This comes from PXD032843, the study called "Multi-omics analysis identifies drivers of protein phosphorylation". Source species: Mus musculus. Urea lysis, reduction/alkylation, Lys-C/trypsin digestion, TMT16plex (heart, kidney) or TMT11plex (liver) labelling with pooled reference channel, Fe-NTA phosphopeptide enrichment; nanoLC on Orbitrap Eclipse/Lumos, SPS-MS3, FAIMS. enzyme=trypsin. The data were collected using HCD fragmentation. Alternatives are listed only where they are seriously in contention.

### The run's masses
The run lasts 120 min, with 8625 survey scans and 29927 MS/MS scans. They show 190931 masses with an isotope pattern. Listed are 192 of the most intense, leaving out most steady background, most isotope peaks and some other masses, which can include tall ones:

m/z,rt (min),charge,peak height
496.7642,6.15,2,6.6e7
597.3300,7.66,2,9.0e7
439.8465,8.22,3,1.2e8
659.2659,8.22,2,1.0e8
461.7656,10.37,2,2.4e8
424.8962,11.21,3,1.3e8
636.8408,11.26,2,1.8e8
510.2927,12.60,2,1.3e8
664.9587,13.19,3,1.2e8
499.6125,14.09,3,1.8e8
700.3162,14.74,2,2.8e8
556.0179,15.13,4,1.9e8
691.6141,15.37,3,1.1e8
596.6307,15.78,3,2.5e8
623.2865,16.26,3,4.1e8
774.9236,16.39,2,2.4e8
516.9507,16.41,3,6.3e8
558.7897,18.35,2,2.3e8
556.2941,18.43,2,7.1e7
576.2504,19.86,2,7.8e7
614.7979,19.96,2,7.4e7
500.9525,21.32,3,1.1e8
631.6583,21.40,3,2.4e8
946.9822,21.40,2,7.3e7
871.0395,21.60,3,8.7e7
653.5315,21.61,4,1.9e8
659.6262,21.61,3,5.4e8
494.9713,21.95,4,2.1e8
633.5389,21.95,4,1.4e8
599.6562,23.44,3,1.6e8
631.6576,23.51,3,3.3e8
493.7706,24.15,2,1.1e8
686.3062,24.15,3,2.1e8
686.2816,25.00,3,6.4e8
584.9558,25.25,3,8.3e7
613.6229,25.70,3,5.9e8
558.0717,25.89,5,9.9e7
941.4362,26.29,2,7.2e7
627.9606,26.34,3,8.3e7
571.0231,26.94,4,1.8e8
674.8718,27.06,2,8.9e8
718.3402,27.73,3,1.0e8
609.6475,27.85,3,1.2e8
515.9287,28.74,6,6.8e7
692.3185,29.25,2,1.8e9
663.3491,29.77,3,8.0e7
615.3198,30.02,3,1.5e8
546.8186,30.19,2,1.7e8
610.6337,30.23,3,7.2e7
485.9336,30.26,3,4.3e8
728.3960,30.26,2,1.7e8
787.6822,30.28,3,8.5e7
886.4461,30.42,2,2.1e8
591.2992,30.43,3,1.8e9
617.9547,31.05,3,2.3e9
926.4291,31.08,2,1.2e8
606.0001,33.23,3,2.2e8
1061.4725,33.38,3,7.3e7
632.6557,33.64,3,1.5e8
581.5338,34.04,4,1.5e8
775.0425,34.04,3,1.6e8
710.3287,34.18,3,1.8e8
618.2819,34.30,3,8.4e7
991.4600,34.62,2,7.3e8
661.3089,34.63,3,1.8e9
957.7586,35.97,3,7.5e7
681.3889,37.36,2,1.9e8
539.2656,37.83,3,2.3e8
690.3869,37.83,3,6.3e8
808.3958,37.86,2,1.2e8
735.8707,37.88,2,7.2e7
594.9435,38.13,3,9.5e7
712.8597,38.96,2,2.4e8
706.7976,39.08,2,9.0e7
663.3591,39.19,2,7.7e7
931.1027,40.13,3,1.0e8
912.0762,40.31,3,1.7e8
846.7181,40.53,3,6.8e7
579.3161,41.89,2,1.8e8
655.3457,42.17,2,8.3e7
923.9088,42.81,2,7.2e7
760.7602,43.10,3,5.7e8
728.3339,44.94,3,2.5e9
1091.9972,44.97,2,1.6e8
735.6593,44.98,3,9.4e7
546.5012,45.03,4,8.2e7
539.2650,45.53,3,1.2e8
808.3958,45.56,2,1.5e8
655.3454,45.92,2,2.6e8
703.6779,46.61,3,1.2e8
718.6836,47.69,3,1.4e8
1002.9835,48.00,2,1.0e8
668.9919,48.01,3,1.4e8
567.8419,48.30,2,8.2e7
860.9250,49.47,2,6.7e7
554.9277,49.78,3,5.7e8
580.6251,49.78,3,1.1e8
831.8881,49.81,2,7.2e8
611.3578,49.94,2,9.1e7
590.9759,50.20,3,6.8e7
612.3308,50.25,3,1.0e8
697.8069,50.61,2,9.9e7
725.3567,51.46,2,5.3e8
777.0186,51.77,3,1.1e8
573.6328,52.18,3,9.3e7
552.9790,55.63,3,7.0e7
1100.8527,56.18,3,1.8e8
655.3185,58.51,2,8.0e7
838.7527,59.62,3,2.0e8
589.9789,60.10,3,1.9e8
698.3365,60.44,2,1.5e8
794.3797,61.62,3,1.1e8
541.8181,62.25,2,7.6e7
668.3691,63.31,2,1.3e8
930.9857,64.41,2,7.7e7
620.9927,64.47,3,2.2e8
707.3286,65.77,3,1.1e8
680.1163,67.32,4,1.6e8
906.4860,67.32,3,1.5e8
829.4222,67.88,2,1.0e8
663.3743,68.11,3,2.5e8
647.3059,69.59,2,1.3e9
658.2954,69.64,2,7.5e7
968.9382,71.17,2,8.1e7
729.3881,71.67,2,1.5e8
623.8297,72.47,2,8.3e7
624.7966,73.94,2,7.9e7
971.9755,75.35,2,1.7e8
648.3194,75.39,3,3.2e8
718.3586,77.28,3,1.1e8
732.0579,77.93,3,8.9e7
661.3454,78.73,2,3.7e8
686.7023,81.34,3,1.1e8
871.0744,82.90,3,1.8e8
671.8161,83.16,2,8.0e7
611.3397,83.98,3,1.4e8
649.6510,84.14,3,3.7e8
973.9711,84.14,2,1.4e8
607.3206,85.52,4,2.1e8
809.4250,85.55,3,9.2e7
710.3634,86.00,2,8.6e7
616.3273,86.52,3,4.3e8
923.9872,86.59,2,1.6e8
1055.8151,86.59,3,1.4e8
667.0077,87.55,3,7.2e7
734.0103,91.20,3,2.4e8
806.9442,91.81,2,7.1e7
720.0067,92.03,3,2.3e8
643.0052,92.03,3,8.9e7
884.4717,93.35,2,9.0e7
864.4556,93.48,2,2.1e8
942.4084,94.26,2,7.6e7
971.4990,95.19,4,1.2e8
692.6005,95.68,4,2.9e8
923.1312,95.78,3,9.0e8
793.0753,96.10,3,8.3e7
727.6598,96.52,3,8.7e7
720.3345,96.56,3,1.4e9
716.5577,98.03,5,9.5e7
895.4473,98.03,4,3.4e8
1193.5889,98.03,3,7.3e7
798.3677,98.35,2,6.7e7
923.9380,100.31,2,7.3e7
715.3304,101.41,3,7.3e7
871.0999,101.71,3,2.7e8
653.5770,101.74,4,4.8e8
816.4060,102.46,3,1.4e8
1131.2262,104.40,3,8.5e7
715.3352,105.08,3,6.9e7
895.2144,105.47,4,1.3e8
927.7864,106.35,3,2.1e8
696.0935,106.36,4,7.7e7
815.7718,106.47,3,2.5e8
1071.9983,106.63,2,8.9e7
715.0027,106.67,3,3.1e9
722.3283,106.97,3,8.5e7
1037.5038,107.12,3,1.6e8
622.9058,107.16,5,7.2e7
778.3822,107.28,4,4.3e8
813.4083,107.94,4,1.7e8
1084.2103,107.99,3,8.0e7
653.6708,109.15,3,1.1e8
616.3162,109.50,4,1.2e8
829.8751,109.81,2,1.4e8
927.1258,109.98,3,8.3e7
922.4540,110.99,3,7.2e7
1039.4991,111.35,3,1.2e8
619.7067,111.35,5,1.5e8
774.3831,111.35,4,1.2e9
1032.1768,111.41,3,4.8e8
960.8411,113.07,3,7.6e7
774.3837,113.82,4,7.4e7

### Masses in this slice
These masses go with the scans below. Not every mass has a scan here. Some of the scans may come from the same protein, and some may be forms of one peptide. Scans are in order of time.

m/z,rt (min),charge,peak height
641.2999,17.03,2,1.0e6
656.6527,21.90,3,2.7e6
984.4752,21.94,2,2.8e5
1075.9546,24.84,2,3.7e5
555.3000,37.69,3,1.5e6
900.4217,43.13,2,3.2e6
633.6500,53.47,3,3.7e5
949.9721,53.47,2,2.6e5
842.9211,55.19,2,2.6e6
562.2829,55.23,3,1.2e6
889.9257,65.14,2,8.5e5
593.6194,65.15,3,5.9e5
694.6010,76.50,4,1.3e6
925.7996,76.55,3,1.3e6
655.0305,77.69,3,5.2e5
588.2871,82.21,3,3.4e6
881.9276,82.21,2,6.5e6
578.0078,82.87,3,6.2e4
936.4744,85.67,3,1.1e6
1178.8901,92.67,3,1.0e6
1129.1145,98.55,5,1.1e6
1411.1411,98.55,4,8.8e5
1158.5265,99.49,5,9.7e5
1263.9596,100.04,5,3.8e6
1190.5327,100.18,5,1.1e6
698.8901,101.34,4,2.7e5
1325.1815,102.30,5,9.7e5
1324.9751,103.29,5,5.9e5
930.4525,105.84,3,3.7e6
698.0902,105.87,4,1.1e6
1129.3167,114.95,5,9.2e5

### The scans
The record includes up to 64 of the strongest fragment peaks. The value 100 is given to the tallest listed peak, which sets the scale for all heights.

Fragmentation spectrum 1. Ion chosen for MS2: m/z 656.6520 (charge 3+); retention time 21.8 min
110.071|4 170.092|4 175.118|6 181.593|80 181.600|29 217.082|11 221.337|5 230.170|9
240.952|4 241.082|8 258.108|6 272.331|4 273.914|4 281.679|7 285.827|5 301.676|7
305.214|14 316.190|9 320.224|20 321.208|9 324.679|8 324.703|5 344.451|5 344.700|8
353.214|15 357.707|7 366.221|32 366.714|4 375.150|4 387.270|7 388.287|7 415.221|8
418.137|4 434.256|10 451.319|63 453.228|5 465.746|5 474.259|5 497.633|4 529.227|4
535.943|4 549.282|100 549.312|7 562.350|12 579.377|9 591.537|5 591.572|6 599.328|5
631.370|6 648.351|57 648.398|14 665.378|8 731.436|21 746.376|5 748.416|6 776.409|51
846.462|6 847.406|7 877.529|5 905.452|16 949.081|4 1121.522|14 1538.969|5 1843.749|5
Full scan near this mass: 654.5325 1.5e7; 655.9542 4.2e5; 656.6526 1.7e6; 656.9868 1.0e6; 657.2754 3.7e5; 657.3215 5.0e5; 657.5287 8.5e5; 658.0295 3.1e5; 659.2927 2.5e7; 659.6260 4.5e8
Best match: (tmtpro)-EDVQETDTS(ph)QK(tmtpro)
Certainty: secure, 99%
Peak annotations: 217.082 int(TD), 258.108 int(QE), 281.679 y2-NH3 2+, 305.214 tag ion, 324.703 y3-H3PO4 2+, 434.256 b1, 451.319 y1, 549.282 b2, 562.350 y2-NH3, 579.377 y2, 648.351 b3, 648.398 y3-H3PO4, 746.376 y3, 748.416 a4, 776.409 b4, 905.452 b5, 1121.522 b7

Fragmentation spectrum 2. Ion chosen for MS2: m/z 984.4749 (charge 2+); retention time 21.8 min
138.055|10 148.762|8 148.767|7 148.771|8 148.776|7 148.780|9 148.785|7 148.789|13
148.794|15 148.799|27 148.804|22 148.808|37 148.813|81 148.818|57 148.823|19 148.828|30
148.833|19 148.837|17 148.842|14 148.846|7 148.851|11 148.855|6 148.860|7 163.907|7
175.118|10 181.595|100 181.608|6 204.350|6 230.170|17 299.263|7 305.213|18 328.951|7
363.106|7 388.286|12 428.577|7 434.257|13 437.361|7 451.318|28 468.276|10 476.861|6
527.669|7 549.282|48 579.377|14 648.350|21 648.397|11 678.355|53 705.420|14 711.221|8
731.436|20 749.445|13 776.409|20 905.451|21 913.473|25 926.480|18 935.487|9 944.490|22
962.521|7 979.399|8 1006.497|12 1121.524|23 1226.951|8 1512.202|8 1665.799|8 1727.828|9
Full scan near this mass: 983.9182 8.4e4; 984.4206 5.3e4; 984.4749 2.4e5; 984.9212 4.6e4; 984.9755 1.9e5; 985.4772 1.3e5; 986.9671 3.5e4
Same neutral mass as scan 1, at another charge and at about the same time. Recurring here: that scan's b1, b2, b3, b4, b5, b7, y1 and y2.
Best match: (tmtpro)-EDVQETDTS(ph)QK(tmtpro)
Certainty: probable, 90%
Lower-ranked matches: (tmtpro)-EDVQETDT(ph)SQK(tmtpro) (outside chance, 5%)
Peak annotations (best match): 305.213 tag ion, 434.257 b1, 451.318 y1, 549.282 b2, 579.377 y2, 648.350 b3, 648.397 y3-H3PO4, 749.445 y4-H3PO4, 776.409 b4, 905.451 b5, 935.487 precursor-H3PO4 2+, 1006.497 b6, 1121.524 b7

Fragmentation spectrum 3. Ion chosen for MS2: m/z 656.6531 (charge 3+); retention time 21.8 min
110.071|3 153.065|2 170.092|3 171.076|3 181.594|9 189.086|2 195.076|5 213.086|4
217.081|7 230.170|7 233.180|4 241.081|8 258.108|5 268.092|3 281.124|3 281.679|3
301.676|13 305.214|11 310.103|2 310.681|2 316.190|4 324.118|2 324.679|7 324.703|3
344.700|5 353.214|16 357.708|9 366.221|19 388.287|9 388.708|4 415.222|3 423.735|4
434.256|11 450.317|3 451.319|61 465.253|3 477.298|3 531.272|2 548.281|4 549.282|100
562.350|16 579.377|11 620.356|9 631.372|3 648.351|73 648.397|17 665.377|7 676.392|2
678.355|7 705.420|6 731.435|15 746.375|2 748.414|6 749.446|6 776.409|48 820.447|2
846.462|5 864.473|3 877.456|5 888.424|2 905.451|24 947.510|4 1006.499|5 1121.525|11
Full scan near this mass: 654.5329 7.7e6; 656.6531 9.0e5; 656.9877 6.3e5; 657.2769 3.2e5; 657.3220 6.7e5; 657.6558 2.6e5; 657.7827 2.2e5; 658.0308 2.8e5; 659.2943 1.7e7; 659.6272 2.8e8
The same neutral mass as scan 2, at another charge and at about the same time. Recurring here: scan 2's b2, b3, b4, b5, b6, b7, y1 and y2.
Best match: (tmtpro)-EDVQETDTS(ph)QK(tmtpro)
Certainty: secure, 99%
Peak annotations: 189.086 int(TD-CO), 217.081 int(TD), 258.108 int(QE), 281.679 y2-NH3 2+, 305.214 tag ion, 324.703 y3-H3PO4 2+, 434.256 b1, 451.319 y1, 531.272 b2-H2O, 549.282 b2, 562.350 y2-NH3, 579.377 y2, 620.356 a3, 648.351 b3, 648.397 y3-H3PO4, 746.375 y3, 748.414 a4, 749.446 y4-H3PO4, 776.409 b4, 864.473 y5-H3PO4, 877.456 a5, 888.424 b5-NH3, 905.451 b5, 1006.499 b6, 1121.525 b7

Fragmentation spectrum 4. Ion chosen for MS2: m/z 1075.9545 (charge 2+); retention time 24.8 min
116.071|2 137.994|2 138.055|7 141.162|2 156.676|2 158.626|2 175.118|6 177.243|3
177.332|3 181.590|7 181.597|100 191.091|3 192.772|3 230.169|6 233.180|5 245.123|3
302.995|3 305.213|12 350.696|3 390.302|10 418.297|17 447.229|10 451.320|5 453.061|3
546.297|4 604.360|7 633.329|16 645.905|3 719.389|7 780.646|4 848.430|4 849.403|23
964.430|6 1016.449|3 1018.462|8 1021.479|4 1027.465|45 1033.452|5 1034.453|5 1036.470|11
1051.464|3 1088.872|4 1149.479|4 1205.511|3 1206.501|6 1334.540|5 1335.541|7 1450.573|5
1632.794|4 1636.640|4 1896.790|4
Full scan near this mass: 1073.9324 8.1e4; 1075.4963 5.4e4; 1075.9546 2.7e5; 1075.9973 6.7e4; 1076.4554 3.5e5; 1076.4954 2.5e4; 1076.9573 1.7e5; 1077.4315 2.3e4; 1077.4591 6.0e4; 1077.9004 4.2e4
Best match: (tmtpro)-LADDEGDS(ph)DSESVGQSR
Certainty: secure, 99%
Peak annotations: 175.118 y1, 245.123 y2-NH3, 305.213 tag ion, 390.302 a1, 418.297 b1, 447.229 y4, 546.297 y5, 604.360 b3, 633.329 y6, 719.389 b4, 848.430 b5, 849.403 y8, 964.430 y9, 1033.452 y10-H3PO4, 1034.453 y10-H3PO4 iso1, 1334.540 y13-H3PO4, 1335.541 y13-H3PO4 iso1

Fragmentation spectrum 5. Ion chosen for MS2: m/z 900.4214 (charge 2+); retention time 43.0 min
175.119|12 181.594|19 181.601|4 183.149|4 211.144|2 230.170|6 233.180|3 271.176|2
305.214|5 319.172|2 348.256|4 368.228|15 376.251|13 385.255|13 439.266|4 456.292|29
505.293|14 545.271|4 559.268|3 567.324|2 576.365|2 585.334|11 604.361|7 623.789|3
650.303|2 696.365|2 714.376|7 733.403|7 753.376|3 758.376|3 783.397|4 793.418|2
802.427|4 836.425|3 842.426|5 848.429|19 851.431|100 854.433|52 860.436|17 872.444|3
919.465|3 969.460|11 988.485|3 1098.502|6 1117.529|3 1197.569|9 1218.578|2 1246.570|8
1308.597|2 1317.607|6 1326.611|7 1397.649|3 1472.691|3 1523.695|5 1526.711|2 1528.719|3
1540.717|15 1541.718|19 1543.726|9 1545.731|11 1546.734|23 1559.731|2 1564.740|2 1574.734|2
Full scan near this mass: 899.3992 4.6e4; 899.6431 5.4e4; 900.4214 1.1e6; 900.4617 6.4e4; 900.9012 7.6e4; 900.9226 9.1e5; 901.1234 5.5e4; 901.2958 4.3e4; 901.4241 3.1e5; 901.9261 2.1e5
Best match: none found

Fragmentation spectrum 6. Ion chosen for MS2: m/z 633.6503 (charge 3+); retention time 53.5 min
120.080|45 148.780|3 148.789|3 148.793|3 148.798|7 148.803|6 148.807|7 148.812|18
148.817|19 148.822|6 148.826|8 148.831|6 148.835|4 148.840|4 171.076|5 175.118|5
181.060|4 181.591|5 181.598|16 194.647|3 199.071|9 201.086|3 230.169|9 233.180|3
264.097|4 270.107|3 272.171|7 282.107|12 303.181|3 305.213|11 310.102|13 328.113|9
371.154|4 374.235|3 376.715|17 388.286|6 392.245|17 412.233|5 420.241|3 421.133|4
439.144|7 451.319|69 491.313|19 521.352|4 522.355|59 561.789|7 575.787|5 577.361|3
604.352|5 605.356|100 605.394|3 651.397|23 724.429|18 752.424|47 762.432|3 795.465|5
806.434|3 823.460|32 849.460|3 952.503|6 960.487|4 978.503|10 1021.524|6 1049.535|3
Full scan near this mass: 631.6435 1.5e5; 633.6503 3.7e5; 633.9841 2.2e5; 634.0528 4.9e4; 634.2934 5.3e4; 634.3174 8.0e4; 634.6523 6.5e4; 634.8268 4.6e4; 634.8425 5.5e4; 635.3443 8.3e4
Best match: (tmtpro)-SVNFAES(ph)EEAK(tmtpro)
Certainty: secure, 99%
Peak annotations: 120.080 immonium F, 201.086 int(AE), 305.213 tag ion, 392.245 b1, 451.319 y1, 491.313 b2, 522.355 y2, 577.361 a3, 605.356 b3, 651.397 y3, 724.429 a4, 752.424 b4, 762.432 y4-H2O, 795.465 a5, 806.434 b5-NH3, 823.460 b5, 849.460 y5-H3PO4, 952.503 b6, 978.503 y6-H3PO4, 1021.524 b7-H3PO4, 1049.535 y7-H3PO4

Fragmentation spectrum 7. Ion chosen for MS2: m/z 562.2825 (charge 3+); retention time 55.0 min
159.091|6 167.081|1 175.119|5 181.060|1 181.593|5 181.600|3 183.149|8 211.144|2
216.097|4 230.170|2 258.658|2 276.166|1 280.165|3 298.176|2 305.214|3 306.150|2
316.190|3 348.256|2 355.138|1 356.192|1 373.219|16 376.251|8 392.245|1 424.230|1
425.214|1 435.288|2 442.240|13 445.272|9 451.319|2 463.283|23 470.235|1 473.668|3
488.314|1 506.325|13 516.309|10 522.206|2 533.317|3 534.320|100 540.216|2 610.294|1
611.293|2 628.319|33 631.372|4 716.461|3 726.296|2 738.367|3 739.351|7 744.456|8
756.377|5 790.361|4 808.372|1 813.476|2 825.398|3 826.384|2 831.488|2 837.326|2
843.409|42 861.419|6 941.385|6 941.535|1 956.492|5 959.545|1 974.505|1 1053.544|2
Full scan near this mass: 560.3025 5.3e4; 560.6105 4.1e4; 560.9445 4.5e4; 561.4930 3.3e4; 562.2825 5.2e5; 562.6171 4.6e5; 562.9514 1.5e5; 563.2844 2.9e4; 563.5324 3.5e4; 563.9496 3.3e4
Best match: (tmtpro)-ASAPISQWS(ph)PTR
Certainty: secure, 99%
Peak annotations: 159.091 immonium W, 175.119 y1, 183.149 int(PI-CO), 211.144 int(PI), 216.097 int(SQ), 276.166 y2, 280.165 int(PIS-H2O), 298.176 int(PIS), 305.214 tag ion, 348.256 a1, 355.138 y5-NH3 2+, 356.192 y3-NH3, 373.219 y3, 376.251 b1, 435.288 a2, 442.240 y4-H3PO4, 445.272 b2-H2O, 463.283 b2, 506.325 a3, 516.309 b3-H2O, 522.206 y4-H2O, 534.320 b3, 540.216 y4, 628.319 y5-H3PO4, 631.372 b4, 716.461 a5, 726.296 y5, 744.456 b5, 756.377 y6-H3PO4, 813.476 b6-H2O, 831.488 b6, 837.326 y6-NH3, 843.409 y7-H3PO4, 941.385 y7, 941.535 b7-H2O, 956.492 y8-H3PO4, 959.545 b7, 1053.544 y9-H3PO4

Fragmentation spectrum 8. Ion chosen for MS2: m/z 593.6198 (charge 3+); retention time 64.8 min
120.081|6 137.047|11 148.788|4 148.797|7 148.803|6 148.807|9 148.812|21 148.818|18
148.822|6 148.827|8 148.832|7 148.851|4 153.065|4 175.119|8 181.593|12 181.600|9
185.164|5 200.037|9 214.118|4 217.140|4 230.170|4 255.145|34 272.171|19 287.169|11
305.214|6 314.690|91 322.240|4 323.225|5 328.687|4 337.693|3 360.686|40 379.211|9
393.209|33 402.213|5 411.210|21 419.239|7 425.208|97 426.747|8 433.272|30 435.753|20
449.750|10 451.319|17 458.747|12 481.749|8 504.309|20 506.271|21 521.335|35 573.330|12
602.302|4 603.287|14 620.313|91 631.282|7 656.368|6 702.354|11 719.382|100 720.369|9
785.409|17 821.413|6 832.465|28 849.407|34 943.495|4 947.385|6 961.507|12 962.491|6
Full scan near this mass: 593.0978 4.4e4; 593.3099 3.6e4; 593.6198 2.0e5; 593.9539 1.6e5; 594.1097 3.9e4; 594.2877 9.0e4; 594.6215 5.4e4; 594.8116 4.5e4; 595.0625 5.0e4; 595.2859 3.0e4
Best match: (tmtpro)-QAS(ph)M(ox)ELVNSFPR
Certainty: secure, 99%
Peak annotations: 120.081 immonium F, 175.119 y1, 214.118 int(VN), 255.145 y2-NH3, 272.171 y2, 305.214 tag ion, 402.213 y3-NH3, 419.239 y3, 433.272 b1, 504.309 b2, 506.271 y4, 573.330 b3-H3PO4, 602.302 y5-H2O, 603.287 y5-NH3, 620.313 y5, 702.354 y6-NH3, 719.382 y6, 720.369 b4-H3PO4, 832.465 y7, 849.407 b5-H3PO4, 943.495 y8-H2O, 947.385 b5, 961.507 y8, 962.491 b6-H3PO4

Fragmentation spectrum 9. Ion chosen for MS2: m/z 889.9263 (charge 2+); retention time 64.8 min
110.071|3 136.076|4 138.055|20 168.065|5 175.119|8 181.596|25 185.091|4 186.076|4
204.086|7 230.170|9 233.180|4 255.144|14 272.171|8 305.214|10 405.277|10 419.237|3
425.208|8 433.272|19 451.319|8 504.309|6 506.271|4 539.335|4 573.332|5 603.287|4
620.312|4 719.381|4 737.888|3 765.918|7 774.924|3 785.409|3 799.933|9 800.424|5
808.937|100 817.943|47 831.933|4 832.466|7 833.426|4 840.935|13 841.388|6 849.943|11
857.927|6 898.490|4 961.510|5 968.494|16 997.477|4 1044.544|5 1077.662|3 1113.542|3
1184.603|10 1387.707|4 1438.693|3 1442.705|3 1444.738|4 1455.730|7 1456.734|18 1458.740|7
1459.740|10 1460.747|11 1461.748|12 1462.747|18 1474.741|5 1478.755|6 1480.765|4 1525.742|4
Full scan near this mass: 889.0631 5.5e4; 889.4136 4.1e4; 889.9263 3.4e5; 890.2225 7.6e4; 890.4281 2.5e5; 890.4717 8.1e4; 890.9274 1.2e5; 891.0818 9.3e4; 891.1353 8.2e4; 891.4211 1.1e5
The same neutral mass as scan 8, at another charge and at about the same time. Shared peaks include that scan's y1, y2, y3, y4, y5, y6, y7 and y8.
Best match: (tmtpro)-QAS(ph)M(ox)ELVNSFPR
Certainty: secure, 99%
Peak annotations: 175.119 y1, 255.144 y2-NH3, 272.171 y2, 305.214 tag ion, 405.277 a1, 419.237 y3, 433.272 b1, 504.309 b2, 506.271 y4, 573.332 b3-H3PO4, 603.287 y5-NH3, 620.312 y5, 719.381 y6, 832.466 y7, 840.935 precursor-H3PO4 2+, 857.927 precursor-CH4SO 2+, 961.510 y8, 1044.544 y9-CH4SO

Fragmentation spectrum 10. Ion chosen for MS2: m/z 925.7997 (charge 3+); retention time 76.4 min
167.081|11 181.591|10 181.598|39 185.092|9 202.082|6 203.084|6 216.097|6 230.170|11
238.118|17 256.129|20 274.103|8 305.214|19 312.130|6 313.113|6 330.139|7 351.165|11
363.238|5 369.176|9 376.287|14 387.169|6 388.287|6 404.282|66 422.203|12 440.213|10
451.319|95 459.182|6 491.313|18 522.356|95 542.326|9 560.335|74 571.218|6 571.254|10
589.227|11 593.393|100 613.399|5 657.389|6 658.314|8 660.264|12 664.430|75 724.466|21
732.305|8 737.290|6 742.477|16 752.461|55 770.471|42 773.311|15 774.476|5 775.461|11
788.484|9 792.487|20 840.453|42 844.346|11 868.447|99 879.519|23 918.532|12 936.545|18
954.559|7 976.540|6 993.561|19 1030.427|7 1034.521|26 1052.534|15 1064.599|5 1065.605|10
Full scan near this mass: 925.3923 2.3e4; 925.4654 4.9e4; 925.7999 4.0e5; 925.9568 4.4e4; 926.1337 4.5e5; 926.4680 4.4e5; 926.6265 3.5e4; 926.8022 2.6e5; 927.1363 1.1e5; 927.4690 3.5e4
Best match: (tmtpro)-VSS(ph)PLPSPSAMSDAANSQAAAK(tmtpro)
Certainty: secure, 98%
Peak annotations: 167.081 int(PS-H2O), 185.092 int(PS), 202.082 int(NS), 203.084 int(AM), 216.097 int(SQ), 238.118 int(PSA-H2O), 256.129 int(PSA), 274.103 int(SDA), 305.214 tag ion, 312.130 int(NSQ-H2O), 330.139 int(NSQ), 369.176 int(PSPS), 376.287 a1, 387.169 int(PSAM), 404.282 b1, 440.213 int(PSPSA), 451.319 y1, 491.313 b2, 522.356 y2, 560.335 b3-H3PO4, 571.254 int(PSPSAM), 589.227 int(PSAMSD), 593.393 y3, 657.389 b4-H3PO4, 658.314 b3, 664.430 y4, 770.471 b5-H3PO4, 775.461 y5-NH3, 792.487 y5, 840.453 a5, 868.447 b5, 879.519 y6, 954.559 b7-H3PO4, 976.540 y7-NH3, 993.561 y7, 1034.521 b7-H2O, 1052.534 b7, 1064.599 y8

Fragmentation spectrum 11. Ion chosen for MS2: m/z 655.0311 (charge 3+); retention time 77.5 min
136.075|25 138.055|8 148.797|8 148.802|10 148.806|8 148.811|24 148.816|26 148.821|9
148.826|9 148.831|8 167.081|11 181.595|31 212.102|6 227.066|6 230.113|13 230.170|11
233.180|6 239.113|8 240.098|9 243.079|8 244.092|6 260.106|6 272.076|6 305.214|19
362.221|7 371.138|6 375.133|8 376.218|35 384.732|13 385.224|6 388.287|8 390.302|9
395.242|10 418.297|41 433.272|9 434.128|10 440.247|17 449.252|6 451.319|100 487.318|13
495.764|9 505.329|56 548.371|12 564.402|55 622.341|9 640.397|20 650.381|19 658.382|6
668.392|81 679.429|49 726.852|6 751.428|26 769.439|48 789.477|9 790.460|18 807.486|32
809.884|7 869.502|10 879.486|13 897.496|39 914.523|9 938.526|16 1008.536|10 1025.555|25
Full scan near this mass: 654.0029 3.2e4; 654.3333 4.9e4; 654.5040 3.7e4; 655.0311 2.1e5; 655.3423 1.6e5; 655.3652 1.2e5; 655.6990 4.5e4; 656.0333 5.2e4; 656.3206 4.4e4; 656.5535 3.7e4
Best match: (tmtpro)-IWDSFLYEGPK(tmtpro)
Certainty: outside chance, 35%
Lower-ranked matches: something unlisted (favoured, 65%)
Peak annotations: 136.075 immonium Y, 305.214 tag ion, 390.302 a1, 418.297 b1, 440.247 y5-H2O 2+, 449.252 y5 2+, 451.319 y1, 548.371 y2, 879.486 y5-H2O, 897.496 y5

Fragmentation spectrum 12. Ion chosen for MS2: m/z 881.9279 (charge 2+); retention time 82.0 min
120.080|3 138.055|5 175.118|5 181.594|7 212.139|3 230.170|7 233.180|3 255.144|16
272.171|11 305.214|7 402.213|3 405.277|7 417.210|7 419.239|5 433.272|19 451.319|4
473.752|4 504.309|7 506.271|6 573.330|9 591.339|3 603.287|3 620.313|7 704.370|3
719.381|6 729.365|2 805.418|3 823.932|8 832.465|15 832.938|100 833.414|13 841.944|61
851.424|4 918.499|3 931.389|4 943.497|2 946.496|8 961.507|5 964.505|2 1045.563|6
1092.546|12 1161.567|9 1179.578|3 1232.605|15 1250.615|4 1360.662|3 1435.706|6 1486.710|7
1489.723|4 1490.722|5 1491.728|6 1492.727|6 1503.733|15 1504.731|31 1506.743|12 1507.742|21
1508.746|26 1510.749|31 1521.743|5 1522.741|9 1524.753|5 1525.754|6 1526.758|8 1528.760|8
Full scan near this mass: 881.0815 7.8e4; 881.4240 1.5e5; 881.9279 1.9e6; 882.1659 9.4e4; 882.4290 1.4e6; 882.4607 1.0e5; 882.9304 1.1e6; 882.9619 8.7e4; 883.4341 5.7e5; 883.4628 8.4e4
Relative to scan 8, the neutral mass is about 16.00 Da lighter. Shared peaks include that scan's y1, y2, y3, y4, y5, y6, y7 and y8. Moved by the same mass: that scan's b5 to 931.389.
Best match: (tmtpro)-QAS(ph)MELVNSFPR
Certainty: secure, 99%
Peak annotations: 120.080 immonium F, 175.118 y1, 255.144 y2-NH3, 272.171 y2, 305.214 tag ion, 402.213 y3-NH3, 405.277 a1, 419.239 y3, 433.272 b1, 504.309 b2, 506.271 y4, 573.330 b3-H3PO4, 603.287 y5-NH3, 620.313 y5, 704.370 b4-H3PO4, 719.381 y6, 832.465 y7, 832.938 precursor-H3PO4 2+, 833.414 b5-H3PO4, 931.389 b5, 943.497 y8-H2O, 946.496 b6-H3PO4, 961.507 y8, 1045.563 b7-H3PO4, 1092.546 y9, 1161.567 y10-H3PO4, 1232.605 y11-H3PO4

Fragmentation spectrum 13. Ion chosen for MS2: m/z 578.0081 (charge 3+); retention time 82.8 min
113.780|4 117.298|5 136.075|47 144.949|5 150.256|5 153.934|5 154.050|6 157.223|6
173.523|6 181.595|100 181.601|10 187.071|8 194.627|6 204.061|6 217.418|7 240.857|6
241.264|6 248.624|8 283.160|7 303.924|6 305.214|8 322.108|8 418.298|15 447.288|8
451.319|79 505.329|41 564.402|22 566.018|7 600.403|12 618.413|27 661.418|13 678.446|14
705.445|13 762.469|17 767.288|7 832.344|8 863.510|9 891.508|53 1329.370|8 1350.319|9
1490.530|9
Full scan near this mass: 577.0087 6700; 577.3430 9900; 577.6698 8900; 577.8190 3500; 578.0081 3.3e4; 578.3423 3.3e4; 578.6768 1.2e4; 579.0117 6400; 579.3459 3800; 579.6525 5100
Best match: (tmtpro)-LSISGEYNLK(tmtpro)
Certainty: secure, 99%
Peak annotations: 136.075 immonium Y, 187.071 int(GE), 305.214 tag ion, 418.298 b1, 451.319 y1, 505.329 b2, 564.402 y2, 600.403 b3-H2O, 618.413 b3, 661.418 y3-NH3, 678.446 y3, 705.445 b4, 762.469 b5, 863.510 a6, 891.508 b6

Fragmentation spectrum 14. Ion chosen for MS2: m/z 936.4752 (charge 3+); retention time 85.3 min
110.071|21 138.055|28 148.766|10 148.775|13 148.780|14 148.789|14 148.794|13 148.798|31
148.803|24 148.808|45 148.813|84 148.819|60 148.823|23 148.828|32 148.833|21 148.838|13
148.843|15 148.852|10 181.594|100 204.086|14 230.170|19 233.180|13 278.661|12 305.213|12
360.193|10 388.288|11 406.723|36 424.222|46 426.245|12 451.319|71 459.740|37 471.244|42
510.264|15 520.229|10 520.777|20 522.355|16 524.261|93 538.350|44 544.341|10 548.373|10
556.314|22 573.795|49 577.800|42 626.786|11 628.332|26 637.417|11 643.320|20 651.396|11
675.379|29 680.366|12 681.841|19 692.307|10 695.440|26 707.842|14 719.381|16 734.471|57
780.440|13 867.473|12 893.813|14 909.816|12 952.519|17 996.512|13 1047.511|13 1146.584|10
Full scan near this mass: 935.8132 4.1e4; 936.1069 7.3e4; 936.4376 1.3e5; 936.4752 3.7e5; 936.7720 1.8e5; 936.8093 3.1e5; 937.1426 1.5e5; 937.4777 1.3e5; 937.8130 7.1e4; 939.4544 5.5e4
Compared with scan 6, this peptide measures about 908.47 Da heavier. The peaks in common include that scan's y1, y2 and y3.
Best match: (tmtpro)-NHYQAEVFSVNFAESEEAK(tmtpro)
Certainty: secure, 99%
Peak annotations: 110.071 immonium H, 278.661 b2 2+, 305.213 tag ion, 360.193 b3 2+, 424.222 b4 2+, 451.319 y1, 459.740 b5 2+, 522.355 y2, 524.261 b6 2+, 556.314 b2, 573.795 b7 2+, 651.396 y3, 681.841 b9-H2O 2+, 719.381 b3, 780.440 y4, 867.473 y5, 996.512 y6, 1047.511 b6, 1146.584 b7

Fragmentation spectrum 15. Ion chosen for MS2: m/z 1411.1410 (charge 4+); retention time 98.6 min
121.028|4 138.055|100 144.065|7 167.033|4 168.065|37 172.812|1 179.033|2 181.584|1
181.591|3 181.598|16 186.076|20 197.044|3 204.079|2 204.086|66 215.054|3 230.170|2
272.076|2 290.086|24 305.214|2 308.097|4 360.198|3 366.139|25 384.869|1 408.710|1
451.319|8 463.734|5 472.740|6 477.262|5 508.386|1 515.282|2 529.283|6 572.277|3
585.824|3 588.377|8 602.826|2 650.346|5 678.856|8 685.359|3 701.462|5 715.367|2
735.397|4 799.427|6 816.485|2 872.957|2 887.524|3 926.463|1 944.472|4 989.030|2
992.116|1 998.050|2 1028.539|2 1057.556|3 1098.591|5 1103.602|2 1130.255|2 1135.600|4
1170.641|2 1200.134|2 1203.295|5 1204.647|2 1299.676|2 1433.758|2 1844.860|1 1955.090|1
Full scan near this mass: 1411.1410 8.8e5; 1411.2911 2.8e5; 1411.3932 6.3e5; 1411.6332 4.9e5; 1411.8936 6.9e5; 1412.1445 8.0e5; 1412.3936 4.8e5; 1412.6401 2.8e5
Best match: (tmtpro)-GDTHTQILEGLQFN(HexNAc4Hex5NeuGc2)LTQTSEADIHK(tmtpro)
Certainty: probable, 90%
Peak annotations: 138.055 oxonium HexNAc fragment, 144.065 oxonium HexNAc fragment, 168.065 oxonium HexNAc-2H2O, 186.076 oxonium HexNAc-H2O, 204.086 oxonium HexNAc, 290.086 oxonium NeuGc-H2O, 305.214 tag ion, 308.097 oxonium NeuGc, 366.139 oxonium HexHexNAc, 408.710 b5 2+, 451.319 y1, 463.734 b6-H2O 2+, 472.740 b6 2+, 477.262 b2, 529.283 b7 2+, 585.824 b8 2+, 588.377 y2, 602.826 y8 2+, 650.346 b9 2+, 678.856 b10 2+, 701.462 y3, 715.367 b4, 735.397 b11 2+, 799.427 b12 2+, 816.485 y4, 872.957 b13 2+, 887.524 y5, 926.463 b6-H2O, 944.472 b6, 1028.539 b16-NH3 2+, 1057.556 b7, 1103.602 y7, 1135.600 Y0 3+, 1170.641 b8, 1203.295 Y1 3+, 1204.647 y8, 1299.676 b9, 1433.758 y10

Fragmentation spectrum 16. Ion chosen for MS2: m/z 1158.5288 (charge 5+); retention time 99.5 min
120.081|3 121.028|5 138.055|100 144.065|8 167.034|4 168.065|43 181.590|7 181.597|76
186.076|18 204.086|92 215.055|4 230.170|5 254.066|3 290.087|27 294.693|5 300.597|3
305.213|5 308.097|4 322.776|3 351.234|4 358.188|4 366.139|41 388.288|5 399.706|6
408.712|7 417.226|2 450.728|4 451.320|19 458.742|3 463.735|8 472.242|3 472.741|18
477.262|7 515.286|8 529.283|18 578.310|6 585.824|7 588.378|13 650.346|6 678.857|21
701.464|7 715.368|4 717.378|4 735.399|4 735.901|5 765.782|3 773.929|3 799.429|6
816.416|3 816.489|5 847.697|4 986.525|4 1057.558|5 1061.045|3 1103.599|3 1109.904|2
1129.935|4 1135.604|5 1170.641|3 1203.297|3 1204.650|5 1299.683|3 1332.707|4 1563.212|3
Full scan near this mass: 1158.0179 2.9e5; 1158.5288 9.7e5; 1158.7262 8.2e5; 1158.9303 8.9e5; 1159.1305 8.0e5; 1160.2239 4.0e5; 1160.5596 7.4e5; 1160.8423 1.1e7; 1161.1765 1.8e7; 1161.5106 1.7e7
Best match: (tmtpro)-GDTHTQILEGLQFNLTQTSEADIHK(tmtpro) plus an N-glycan near 2384 Da; its composition is open
Certainty: probable, 90%
Peak annotations: 120.081 immonium F, 138.055 oxonium HexNAc fragment, 144.065 oxonium HexNAc fragment, 168.065 oxonium HexNAc-2H2O, 186.076 oxonium HexNAc-H2O, 204.086 oxonium HexNAc, 294.693 y2 2+, 305.213 tag ion, 351.234 y3 2+, 358.188 b4 2+, 366.139 oxonium HexHexNAc, 399.706 b5-H2O 2+, 408.712 b5 2+, 451.320 y1, 463.735 b6-H2O 2+, 472.741 b6 2+, 477.262 b2, 529.283 b7 2+, 578.310 b3, 585.824 b8 2+, 588.378 y2, 650.346 b9 2+, 678.857 b10 2+, 701.464 y3, 715.368 b4, 717.378 y10 2+, 735.399 b11 2+, 735.901 b11 2+ iso1, 773.929 y11 2+, 799.429 b12 2+, 816.416 b5, 816.489 y4, 986.525 b15 2+, 1057.558 b7, 1103.599 y7, 1135.604 Y0 3+, 1170.641 b8, 1203.297 Y1 3+, 1204.650 y8, 1299.683 b9, 1332.707 y9

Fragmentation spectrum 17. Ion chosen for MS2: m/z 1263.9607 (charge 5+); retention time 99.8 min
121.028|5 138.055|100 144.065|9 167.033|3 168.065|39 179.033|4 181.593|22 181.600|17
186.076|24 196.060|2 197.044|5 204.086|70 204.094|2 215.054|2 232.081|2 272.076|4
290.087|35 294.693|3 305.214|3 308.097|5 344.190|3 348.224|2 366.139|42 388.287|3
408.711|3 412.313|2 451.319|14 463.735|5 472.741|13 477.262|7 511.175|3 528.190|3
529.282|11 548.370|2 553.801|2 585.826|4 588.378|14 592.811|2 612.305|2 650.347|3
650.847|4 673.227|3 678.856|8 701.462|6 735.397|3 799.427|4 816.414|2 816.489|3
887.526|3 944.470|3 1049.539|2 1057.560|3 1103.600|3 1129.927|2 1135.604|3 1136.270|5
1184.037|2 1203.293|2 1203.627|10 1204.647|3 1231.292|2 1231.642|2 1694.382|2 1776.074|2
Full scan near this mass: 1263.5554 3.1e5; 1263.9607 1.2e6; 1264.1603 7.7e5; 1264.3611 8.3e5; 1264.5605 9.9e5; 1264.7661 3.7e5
Best match: (tmtpro)-GDTHTQILEGLQFN(HexNAc5Hex6NeuGc3)LTQTSEADIHK(tmtpro) with an M+2 precursor
Certainty: probable, 90%
Peak annotations: 138.055 oxonium HexNAc fragment, 144.065 oxonium HexNAc fragment, 168.065 oxonium HexNAc-2H2O, 186.076 oxonium HexNAc-H2O, 204.086 oxonium HexNAc, 290.087 oxonium NeuGc-H2O, 294.693 y2 2+, 305.214 tag ion, 308.097 oxonium NeuGc, 366.139 oxonium HexHexNAc, 408.711 b5 2+, 451.319 y1, 463.735 b6-H2O 2+, 472.741 b6 2+, 477.262 b2, 528.190 oxonium Hex2HexNAc, 529.282 b7 2+, 585.826 b8 2+, 588.378 y2, 650.347 b9 2+, 650.847 b9 2+ iso1, 678.856 b10 2+, 701.462 y3, 735.397 b11 2+, 799.427 b12 2+, 816.414 b5, 816.489 y4, 887.526 y5, 944.470 b6, 1057.560 b7, 1103.600 y7, 1135.604 Y0 3+, 1203.293 Y1 3+, 1203.627 Y1 3+ iso1, 1204.647 y8

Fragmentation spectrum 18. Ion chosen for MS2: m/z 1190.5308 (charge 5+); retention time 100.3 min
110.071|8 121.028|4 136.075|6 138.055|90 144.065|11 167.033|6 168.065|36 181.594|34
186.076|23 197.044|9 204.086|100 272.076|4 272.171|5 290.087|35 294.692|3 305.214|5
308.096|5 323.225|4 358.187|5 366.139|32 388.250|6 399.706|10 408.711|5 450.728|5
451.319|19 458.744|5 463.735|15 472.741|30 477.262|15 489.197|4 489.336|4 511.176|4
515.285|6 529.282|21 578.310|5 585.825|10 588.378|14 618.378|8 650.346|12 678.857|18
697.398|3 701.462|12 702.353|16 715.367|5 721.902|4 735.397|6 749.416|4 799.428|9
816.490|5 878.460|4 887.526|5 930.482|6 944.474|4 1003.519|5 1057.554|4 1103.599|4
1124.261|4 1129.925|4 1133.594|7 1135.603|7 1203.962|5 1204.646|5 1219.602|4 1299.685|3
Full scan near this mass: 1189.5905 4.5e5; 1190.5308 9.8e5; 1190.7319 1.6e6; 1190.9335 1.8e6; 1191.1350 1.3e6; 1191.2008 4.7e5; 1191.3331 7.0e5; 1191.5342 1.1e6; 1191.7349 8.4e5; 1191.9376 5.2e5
Best match: unknown

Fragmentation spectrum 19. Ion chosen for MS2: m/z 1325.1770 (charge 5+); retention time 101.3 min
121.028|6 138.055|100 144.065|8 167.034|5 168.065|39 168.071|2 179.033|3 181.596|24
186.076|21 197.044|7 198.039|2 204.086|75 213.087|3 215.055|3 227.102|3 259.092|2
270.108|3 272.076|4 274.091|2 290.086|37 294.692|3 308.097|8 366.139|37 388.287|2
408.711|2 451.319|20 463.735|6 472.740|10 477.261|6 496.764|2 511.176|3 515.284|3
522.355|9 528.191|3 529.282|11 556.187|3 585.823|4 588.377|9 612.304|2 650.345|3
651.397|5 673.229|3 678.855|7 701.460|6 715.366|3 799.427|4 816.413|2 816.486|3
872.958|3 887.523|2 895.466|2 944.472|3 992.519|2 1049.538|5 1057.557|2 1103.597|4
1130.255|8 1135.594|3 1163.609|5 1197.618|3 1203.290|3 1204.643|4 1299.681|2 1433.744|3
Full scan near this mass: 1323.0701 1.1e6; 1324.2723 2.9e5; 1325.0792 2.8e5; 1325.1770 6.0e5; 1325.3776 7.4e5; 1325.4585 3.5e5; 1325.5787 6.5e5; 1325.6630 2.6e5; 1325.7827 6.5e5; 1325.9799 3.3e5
Best match: (tmtpro)-GDTHTQILEGLQFN(HexNAc5Hex6NeuGc4)LTQTSEADIHK(tmtpro) with an M+1 precursor
Certainty: probable, 90%
Peak annotations: 138.055 oxonium HexNAc fragment, 144.065 oxonium HexNAc fragment, 168.065 oxonium HexNAc-2H2O, 186.076 oxonium HexNAc-H2O, 204.086 oxonium HexNAc, 290.086 oxonium NeuGc-H2O, 294.692 y2 2+, 308.097 oxonium NeuGc, 366.139 oxonium HexHexNAc, 408.711 b5 2+, 451.319 y1, 463.735 b6-H2O 2+, 472.740 b6 2+, 477.261 b2, 528.191 oxonium Hex2HexNAc, 529.282 b7 2+, 585.823 b8 2+, 588.377 y2, 650.345 b9 2+, 678.855 b10 2+, 701.460 y3, 715.366 b4, 799.427 b12 2+, 816.413 b5, 816.486 y4, 872.958 b13 2+, 887.523 y5, 895.466 y13-H2O 2+, 944.472 b6, 1057.557 b7, 1103.597 y7, 1135.594 Y0 3+, 1203.290 Y1 3+, 1204.643 y8, 1299.681 b9, 1433.744 y10

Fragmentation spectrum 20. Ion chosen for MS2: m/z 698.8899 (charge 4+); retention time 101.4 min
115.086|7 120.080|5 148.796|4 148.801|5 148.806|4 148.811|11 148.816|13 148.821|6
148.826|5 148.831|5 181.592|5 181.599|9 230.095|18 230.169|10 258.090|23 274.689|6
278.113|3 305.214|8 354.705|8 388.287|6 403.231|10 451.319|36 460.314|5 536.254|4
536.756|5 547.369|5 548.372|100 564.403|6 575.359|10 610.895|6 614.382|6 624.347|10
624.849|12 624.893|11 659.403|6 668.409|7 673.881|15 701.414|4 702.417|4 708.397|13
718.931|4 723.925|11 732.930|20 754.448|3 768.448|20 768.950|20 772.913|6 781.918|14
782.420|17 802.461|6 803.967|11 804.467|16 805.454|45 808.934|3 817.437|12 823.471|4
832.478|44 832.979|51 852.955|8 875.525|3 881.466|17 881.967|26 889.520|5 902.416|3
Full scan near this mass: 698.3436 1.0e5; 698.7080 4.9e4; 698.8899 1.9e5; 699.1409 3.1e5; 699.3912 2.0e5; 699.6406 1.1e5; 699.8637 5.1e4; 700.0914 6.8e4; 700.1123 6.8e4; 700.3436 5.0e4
Best match: (tmtpro)-K(tmtpro)IS(ph)TEVSEAAGLLPC(cam)PK(tmtpro)
Certainty: probable, 95%
Peak annotations: 230.095 int(PC(cam)-CO), 258.090 int(PC(cam)), 274.689 y2 2+, 305.214 tag ion, 354.705 y3 2+, 403.231 y4 2+, 451.319 y1, 460.314 b3-H3PO4 2+, 548.372 y2, 575.359 b5-H3PO4 2+, 624.347 b5 2+, 624.849 b5 2+ iso1, 624.893 b6-H3PO4 2+, 668.409 b7-H3PO4 2+, 673.881 b6 2+, 708.397 y3, 732.930 b8-H3PO4 2+, 768.448 b9-H3PO4 2+, 768.950 b9-H3PO4 2+ iso1, 772.913 b8-H2O 2+, 781.918 b8 2+, 782.420 b8 2+ iso1, 803.967 b10-H3PO4 2+, 804.467 b10-H3PO4 2+ iso1, 805.454 y4, 817.437 b9 2+, 832.478 b11-H3PO4 2+, 832.979 b11-H3PO4 2+ iso1, 852.955 b10 2+, 881.466 b11 2+, 881.967 b11 2+ iso1

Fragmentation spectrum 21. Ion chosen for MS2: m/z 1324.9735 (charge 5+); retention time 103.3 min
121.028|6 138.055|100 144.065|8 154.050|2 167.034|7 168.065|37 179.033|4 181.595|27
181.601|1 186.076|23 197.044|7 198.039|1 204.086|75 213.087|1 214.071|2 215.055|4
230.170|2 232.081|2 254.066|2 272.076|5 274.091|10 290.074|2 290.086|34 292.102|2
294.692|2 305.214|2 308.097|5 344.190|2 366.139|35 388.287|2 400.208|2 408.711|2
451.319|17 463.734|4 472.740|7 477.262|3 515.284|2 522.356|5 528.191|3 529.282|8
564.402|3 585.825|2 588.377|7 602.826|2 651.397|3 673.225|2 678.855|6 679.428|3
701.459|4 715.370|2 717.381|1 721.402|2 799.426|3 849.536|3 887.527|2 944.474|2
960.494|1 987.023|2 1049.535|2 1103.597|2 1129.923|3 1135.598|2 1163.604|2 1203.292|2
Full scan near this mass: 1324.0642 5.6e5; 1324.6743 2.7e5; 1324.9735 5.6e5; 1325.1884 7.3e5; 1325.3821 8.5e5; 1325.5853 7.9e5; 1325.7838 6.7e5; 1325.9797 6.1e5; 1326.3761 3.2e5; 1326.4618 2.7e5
Best match: (tmtpro)-GDTHTQILEGLQFNLTQTSEADIHK(tmtpro), glycosylated (about 3216 Da of glycan, composition uncertain)
Certainty: probable, 90%
Peak annotations: 138.055 oxonium HexNAc fragment, 144.065 oxonium HexNAc fragment, 168.065 oxonium HexNAc-2H2O, 186.076 oxonium HexNAc-H2O, 204.086 oxonium HexNAc, 290.086 oxonium NeuGc-H2O, 294.692 y2 2+, 305.214 tag ion, 308.097 oxonium NeuGc, 366.139 oxonium HexHexNAc, 408.711 b5 2+, 451.319 y1, 463.734 b6-H2O 2+, 472.740 b6 2+, 477.262 b2, 528.191 oxonium Hex2HexNAc, 529.282 b7 2+, 585.825 b8 2+, 588.377 y2, 602.826 y8 2+, 678.855 b10 2+, 701.459 y3, 715.370 b4, 717.381 y10 2+, 799.426 b12 2+, 887.527 y5, 944.474 b6, 1103.597 y7, 1135.598 Y0 3+, 1203.292 Y1 3+

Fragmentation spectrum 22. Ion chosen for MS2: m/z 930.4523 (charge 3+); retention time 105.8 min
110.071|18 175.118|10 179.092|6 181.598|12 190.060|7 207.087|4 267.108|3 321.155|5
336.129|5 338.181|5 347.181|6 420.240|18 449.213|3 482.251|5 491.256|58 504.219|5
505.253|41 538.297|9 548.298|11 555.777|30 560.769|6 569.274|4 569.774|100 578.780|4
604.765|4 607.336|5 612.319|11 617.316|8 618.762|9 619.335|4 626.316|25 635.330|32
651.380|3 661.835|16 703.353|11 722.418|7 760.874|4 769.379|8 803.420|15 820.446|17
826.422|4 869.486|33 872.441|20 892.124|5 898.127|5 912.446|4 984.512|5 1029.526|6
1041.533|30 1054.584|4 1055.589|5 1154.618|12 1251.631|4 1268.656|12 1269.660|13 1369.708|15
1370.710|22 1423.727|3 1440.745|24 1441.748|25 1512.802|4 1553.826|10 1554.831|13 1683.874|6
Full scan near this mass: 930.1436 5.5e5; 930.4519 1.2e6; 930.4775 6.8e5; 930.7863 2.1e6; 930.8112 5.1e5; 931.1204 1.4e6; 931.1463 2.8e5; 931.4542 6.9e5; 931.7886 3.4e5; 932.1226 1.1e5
Best match: (tmtpro)-DQSPAS(ph)HEIATNLGDFAISLYR
Certainty: secure, 99%
Peak annotations: 110.071 immonium H, 175.118 y1, 267.108 int(HE), 321.155 y2-NH3, 338.181 y2, 420.240 b1, 505.253 b7-H3PO4 2+, 538.297 y4, 548.298 b2, 569.774 b8-H3PO4 2+, 607.336 a3, 617.316 b3-H2O, 618.762 b8 2+, 626.316 b9-H3PO4 2+, 635.330 b3, 651.380 y5, 661.835 b10-H3PO4 2+, 722.418 y6, 769.379 b12-H3PO4 2+, 803.420 b5, 869.486 y7, 872.441 b6-H3PO4, 984.512 y8, 1041.533 y9, 1154.618 y10, 1251.631 b9-H3PO4, 1268.656 y11, 1269.660 y11 iso1, 1369.708 y12, 1370.710 y12 iso1, 1440.745 y13, 1441.748 y13 iso1, 1553.826 y14, 1554.831 y14 iso1

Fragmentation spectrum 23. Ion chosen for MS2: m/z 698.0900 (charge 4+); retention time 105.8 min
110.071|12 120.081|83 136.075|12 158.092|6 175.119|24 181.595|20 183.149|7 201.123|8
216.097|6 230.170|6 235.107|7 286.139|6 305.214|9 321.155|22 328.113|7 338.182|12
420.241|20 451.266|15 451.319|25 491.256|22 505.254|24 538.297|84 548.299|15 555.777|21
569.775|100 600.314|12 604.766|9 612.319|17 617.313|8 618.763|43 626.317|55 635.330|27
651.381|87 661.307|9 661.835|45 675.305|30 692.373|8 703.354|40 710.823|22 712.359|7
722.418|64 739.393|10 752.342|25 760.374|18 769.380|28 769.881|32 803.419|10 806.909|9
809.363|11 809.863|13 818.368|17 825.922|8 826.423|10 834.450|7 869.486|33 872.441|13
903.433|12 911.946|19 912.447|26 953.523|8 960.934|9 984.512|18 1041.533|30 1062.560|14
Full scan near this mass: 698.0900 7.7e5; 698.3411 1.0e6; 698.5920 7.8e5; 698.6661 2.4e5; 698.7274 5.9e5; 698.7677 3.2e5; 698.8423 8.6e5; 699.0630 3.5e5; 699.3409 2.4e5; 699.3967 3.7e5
Same neutral mass as scan 22, in a different charge state and at about the same time. Recurring here: scan 22's y1, y2, y4, y5, y6, y7, y8 and y9.
Best match: (tmtpro)-DQSPAS(ph)HEIATNLGDFAISLYR
Certainty: secure, 98%
Peak annotations: 110.071 immonium H, 120.081 immonium F, 136.075 immonium Y, 158.092 y1-NH3, 175.119 y1, 201.123 int(IS), 216.097 int(QS), 286.139 int(LGD), 305.214 tag ion, 321.155 y2-NH3, 338.182 y2, 420.241 b1, 451.266 y3, 505.254 b7-H3PO4 2+, 538.297 y4, 548.299 b2, 569.775 b8-H3PO4 2+, 618.763 b8 2+, 626.317 b9-H3PO4 2+, 635.330 b3, 651.381 y5, 661.835 b10-H3PO4 2+, 675.305 b9 2+, 710.823 b10 2+, 712.359 b11-H3PO4 2+, 722.418 y6, 752.342 b11-H2O 2+, 769.380 b12-H3PO4 2+, 769.881 b12-H3PO4 2+ iso1, 803.419 b5, 809.363 b12-H2O 2+, 809.863 b12-NH3 2+, 818.368 b12 2+, 825.922 b13-H3PO4 2+, 826.423 b13-H3PO4 2+ iso1, 869.486 y7, 872.441 b6-H3PO4, 911.946 b15-H3PO4 2+, 912.447 b15-H3PO4 2+ iso1, 960.934 b15 2+, 984.512 y8, 1041.533 y9

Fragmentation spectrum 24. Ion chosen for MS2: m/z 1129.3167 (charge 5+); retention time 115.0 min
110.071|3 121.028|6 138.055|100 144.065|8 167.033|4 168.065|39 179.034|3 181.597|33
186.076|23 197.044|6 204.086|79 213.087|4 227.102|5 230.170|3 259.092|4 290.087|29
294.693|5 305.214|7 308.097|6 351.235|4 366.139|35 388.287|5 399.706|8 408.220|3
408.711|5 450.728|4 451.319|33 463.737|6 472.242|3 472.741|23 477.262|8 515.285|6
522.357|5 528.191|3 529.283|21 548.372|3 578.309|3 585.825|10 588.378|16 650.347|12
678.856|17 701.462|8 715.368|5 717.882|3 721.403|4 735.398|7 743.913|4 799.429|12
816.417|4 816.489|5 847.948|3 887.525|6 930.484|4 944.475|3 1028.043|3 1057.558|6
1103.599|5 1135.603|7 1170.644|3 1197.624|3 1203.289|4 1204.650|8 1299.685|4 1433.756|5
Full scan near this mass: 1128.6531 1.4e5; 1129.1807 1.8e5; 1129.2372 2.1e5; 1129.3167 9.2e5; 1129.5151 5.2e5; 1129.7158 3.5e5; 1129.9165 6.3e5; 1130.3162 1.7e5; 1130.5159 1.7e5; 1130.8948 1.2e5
Best match: (tmtpro)-GDTHTQILEGLQFN(HexNAc4Hex5NeuGc2)LTQTSEADIHK(tmtpro) with an M+1 precursor
Certainty: probable, 90%
Peak annotations: 110.071 immonium H, 138.055 oxonium HexNAc fragment, 144.065 oxonium HexNAc fragment, 168.065 oxonium HexNAc-2H2O, 186.076 oxonium HexNAc-H2O, 204.086 oxonium HexNAc, 290.087 oxonium NeuGc-H2O, 294.693 y2 2+, 305.214 tag ion, 308.097 oxonium NeuGc, 351.235 y3 2+, 366.139 oxonium HexHexNAc, 399.706 b5-H2O 2+, 408.711 b5 2+, 451.319 y1, 463.737 b6-H2O 2+, 472.741 b6 2+, 477.262 b2, 528.191 oxonium Hex2HexNAc, 529.283 b7 2+, 578.309 b3, 585.825 b8 2+, 588.378 y2, 650.347 b9 2+, 678.856 b10 2+, 701.462 y3, 715.368 b4, 735.398 b11 2+, 799.429 b12 2+, 816.417 b5, 816.489 y4, 887.525 y5, 944.475 b6, 1028.043 b16-H2O 2+, 1057.558 b7, 1103.599 y7, 1135.603 Y0 3+, 1170.644 b8, 1203.289 Y1 3+, 1204.650 y8, 1299.685 b9, 1433.756 y10

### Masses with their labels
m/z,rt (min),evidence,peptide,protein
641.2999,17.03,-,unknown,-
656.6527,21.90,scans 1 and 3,(tmtpro)-EDVQETDTS(ph)QK(tmtpro),Serpina1a (or a close relative)
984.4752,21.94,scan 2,(tmtpro)-EDVQETDTS(ph)QK(tmtpro) (site uncertain),Serpina1a (or a close relative)
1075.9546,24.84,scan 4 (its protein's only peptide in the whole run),(tmtpro)-LADDEGDS(ph)DSESVGQSR,Baz1b (rests on one peptide)
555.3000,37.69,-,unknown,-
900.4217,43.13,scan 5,unknown,-
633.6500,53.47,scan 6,(tmtpro)-SVNFAES(ph)EEAK(tmtpro),Serpina1a (or a close relative)
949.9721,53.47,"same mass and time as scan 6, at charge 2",(tmtpro)-SVNFAES(ph)EEAK(tmtpro),Serpina1a (or a close relative)
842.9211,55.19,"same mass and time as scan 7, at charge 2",(tmtpro)-ASAPISQWS(ph)PTR,Myct1
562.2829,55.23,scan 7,(tmtpro)-ASAPISQWS(ph)PTR,Myct1
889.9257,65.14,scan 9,(tmtpro)-QAS(ph)M(ox)ELVNSFPR,Myct1
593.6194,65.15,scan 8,(tmtpro)-QAS(ph)M(ox)ELVNSFPR,Myct1
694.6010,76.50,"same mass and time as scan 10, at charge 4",(tmtpro)-VSS(ph)PLPSPSAMSDAANSQAAAK(tmtpro),Gatad2b
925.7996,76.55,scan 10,(tmtpro)-VSS(ph)PLPSPSAMSDAANSQAAAK(tmtpro),Gatad2b
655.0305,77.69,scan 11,(tmtpro)-IWDSFLYEGPK(tmtpro) (only a guess),"Tbc1d2b, if the peptide is right"
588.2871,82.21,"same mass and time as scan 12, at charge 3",(tmtpro)-QAS(ph)MELVNSFPR,Myct1
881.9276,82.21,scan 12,(tmtpro)-QAS(ph)MELVNSFPR,Myct1
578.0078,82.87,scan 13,(tmtpro)-LSISGEYNLK(tmtpro),Serpina1a (or a close relative)
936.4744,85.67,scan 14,(tmtpro)-NHYQAEVFSVNFAESEEAK(tmtpro),Serpina1a (or a close relative)
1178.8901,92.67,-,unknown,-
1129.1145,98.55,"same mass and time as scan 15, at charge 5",(tmtpro)-GDTHTQILEGLQFN(HexNAc4Hex5NeuGc2)LTQTSEADIHK(tmtpro),Serpina1a (or a close relative)
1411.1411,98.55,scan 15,(tmtpro)-GDTHTQILEGLQFN(HexNAc4Hex5NeuGc2)LTQTSEADIHK(tmtpro),Serpina1a (or a close relative)
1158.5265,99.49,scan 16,(tmtpro)-GDTHTQILEGLQFNLTQTSEADIHK(tmtpro) plus an N-glycan near 2384 Da; its composition is open,Serpina1a (or a close relative)
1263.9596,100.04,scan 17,(tmtpro)-GDTHTQILEGLQFN(HexNAc5Hex6NeuGc3)LTQTSEADIHK(tmtpro) with an M+2 precursor,Serpina1a (or a close relative)
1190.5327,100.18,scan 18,unknown,-
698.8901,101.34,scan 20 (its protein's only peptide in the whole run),(tmtpro)-K(tmtpro)IS(ph)TEVSEAAGLLPC(cam)PK(tmtpro),Cep97 (rests on one peptide)
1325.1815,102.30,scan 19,(tmtpro)-GDTHTQILEGLQFN(HexNAc5Hex6NeuGc4)LTQTSEADIHK(tmtpro) with an M+1 precursor,Serpina1a (or a close relative)
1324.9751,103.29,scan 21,"(tmtpro)-GDTHTQILEGLQFNLTQTSEADIHK(tmtpro), glycosylated (about 3216 Da of glycan, composition uncertain)",Serpina1a (or a close relative)
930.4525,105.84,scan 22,(tmtpro)-DQSPAS(ph)HEIATNLGDFAISLYR,Serpina1a (or a close relative)
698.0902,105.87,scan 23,(tmtpro)-DQSPAS(ph)HEIATNLGDFAISLYR,Serpina1a (or a close relative)
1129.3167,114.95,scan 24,(tmtpro)-GDTHTQILEGLQFN(HexNAc4Hex5NeuGc2)LTQTSEADIHK(tmtpro) with an M+1 precursor,Serpina1a (or a close relative)

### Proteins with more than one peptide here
- Scans 1, 2, 3, 6, 13, 14, 15, 16, 17, 19, 21, 22, 23 and 24: 6 peptides of Alpha-1-antitrypsin 1-1 (Serpina1a, P07758). These scans cover residues 25-57, 88-112, 154-172 and 309-318 of its 413 residues. Each could also come from a close relative.
- Scans 7, 8, 9 and 12: 2 peptides of Myc target protein 1 (Myct1, Q8R411). These scans cover residues 51-62 and 99-110 of its 188 residues.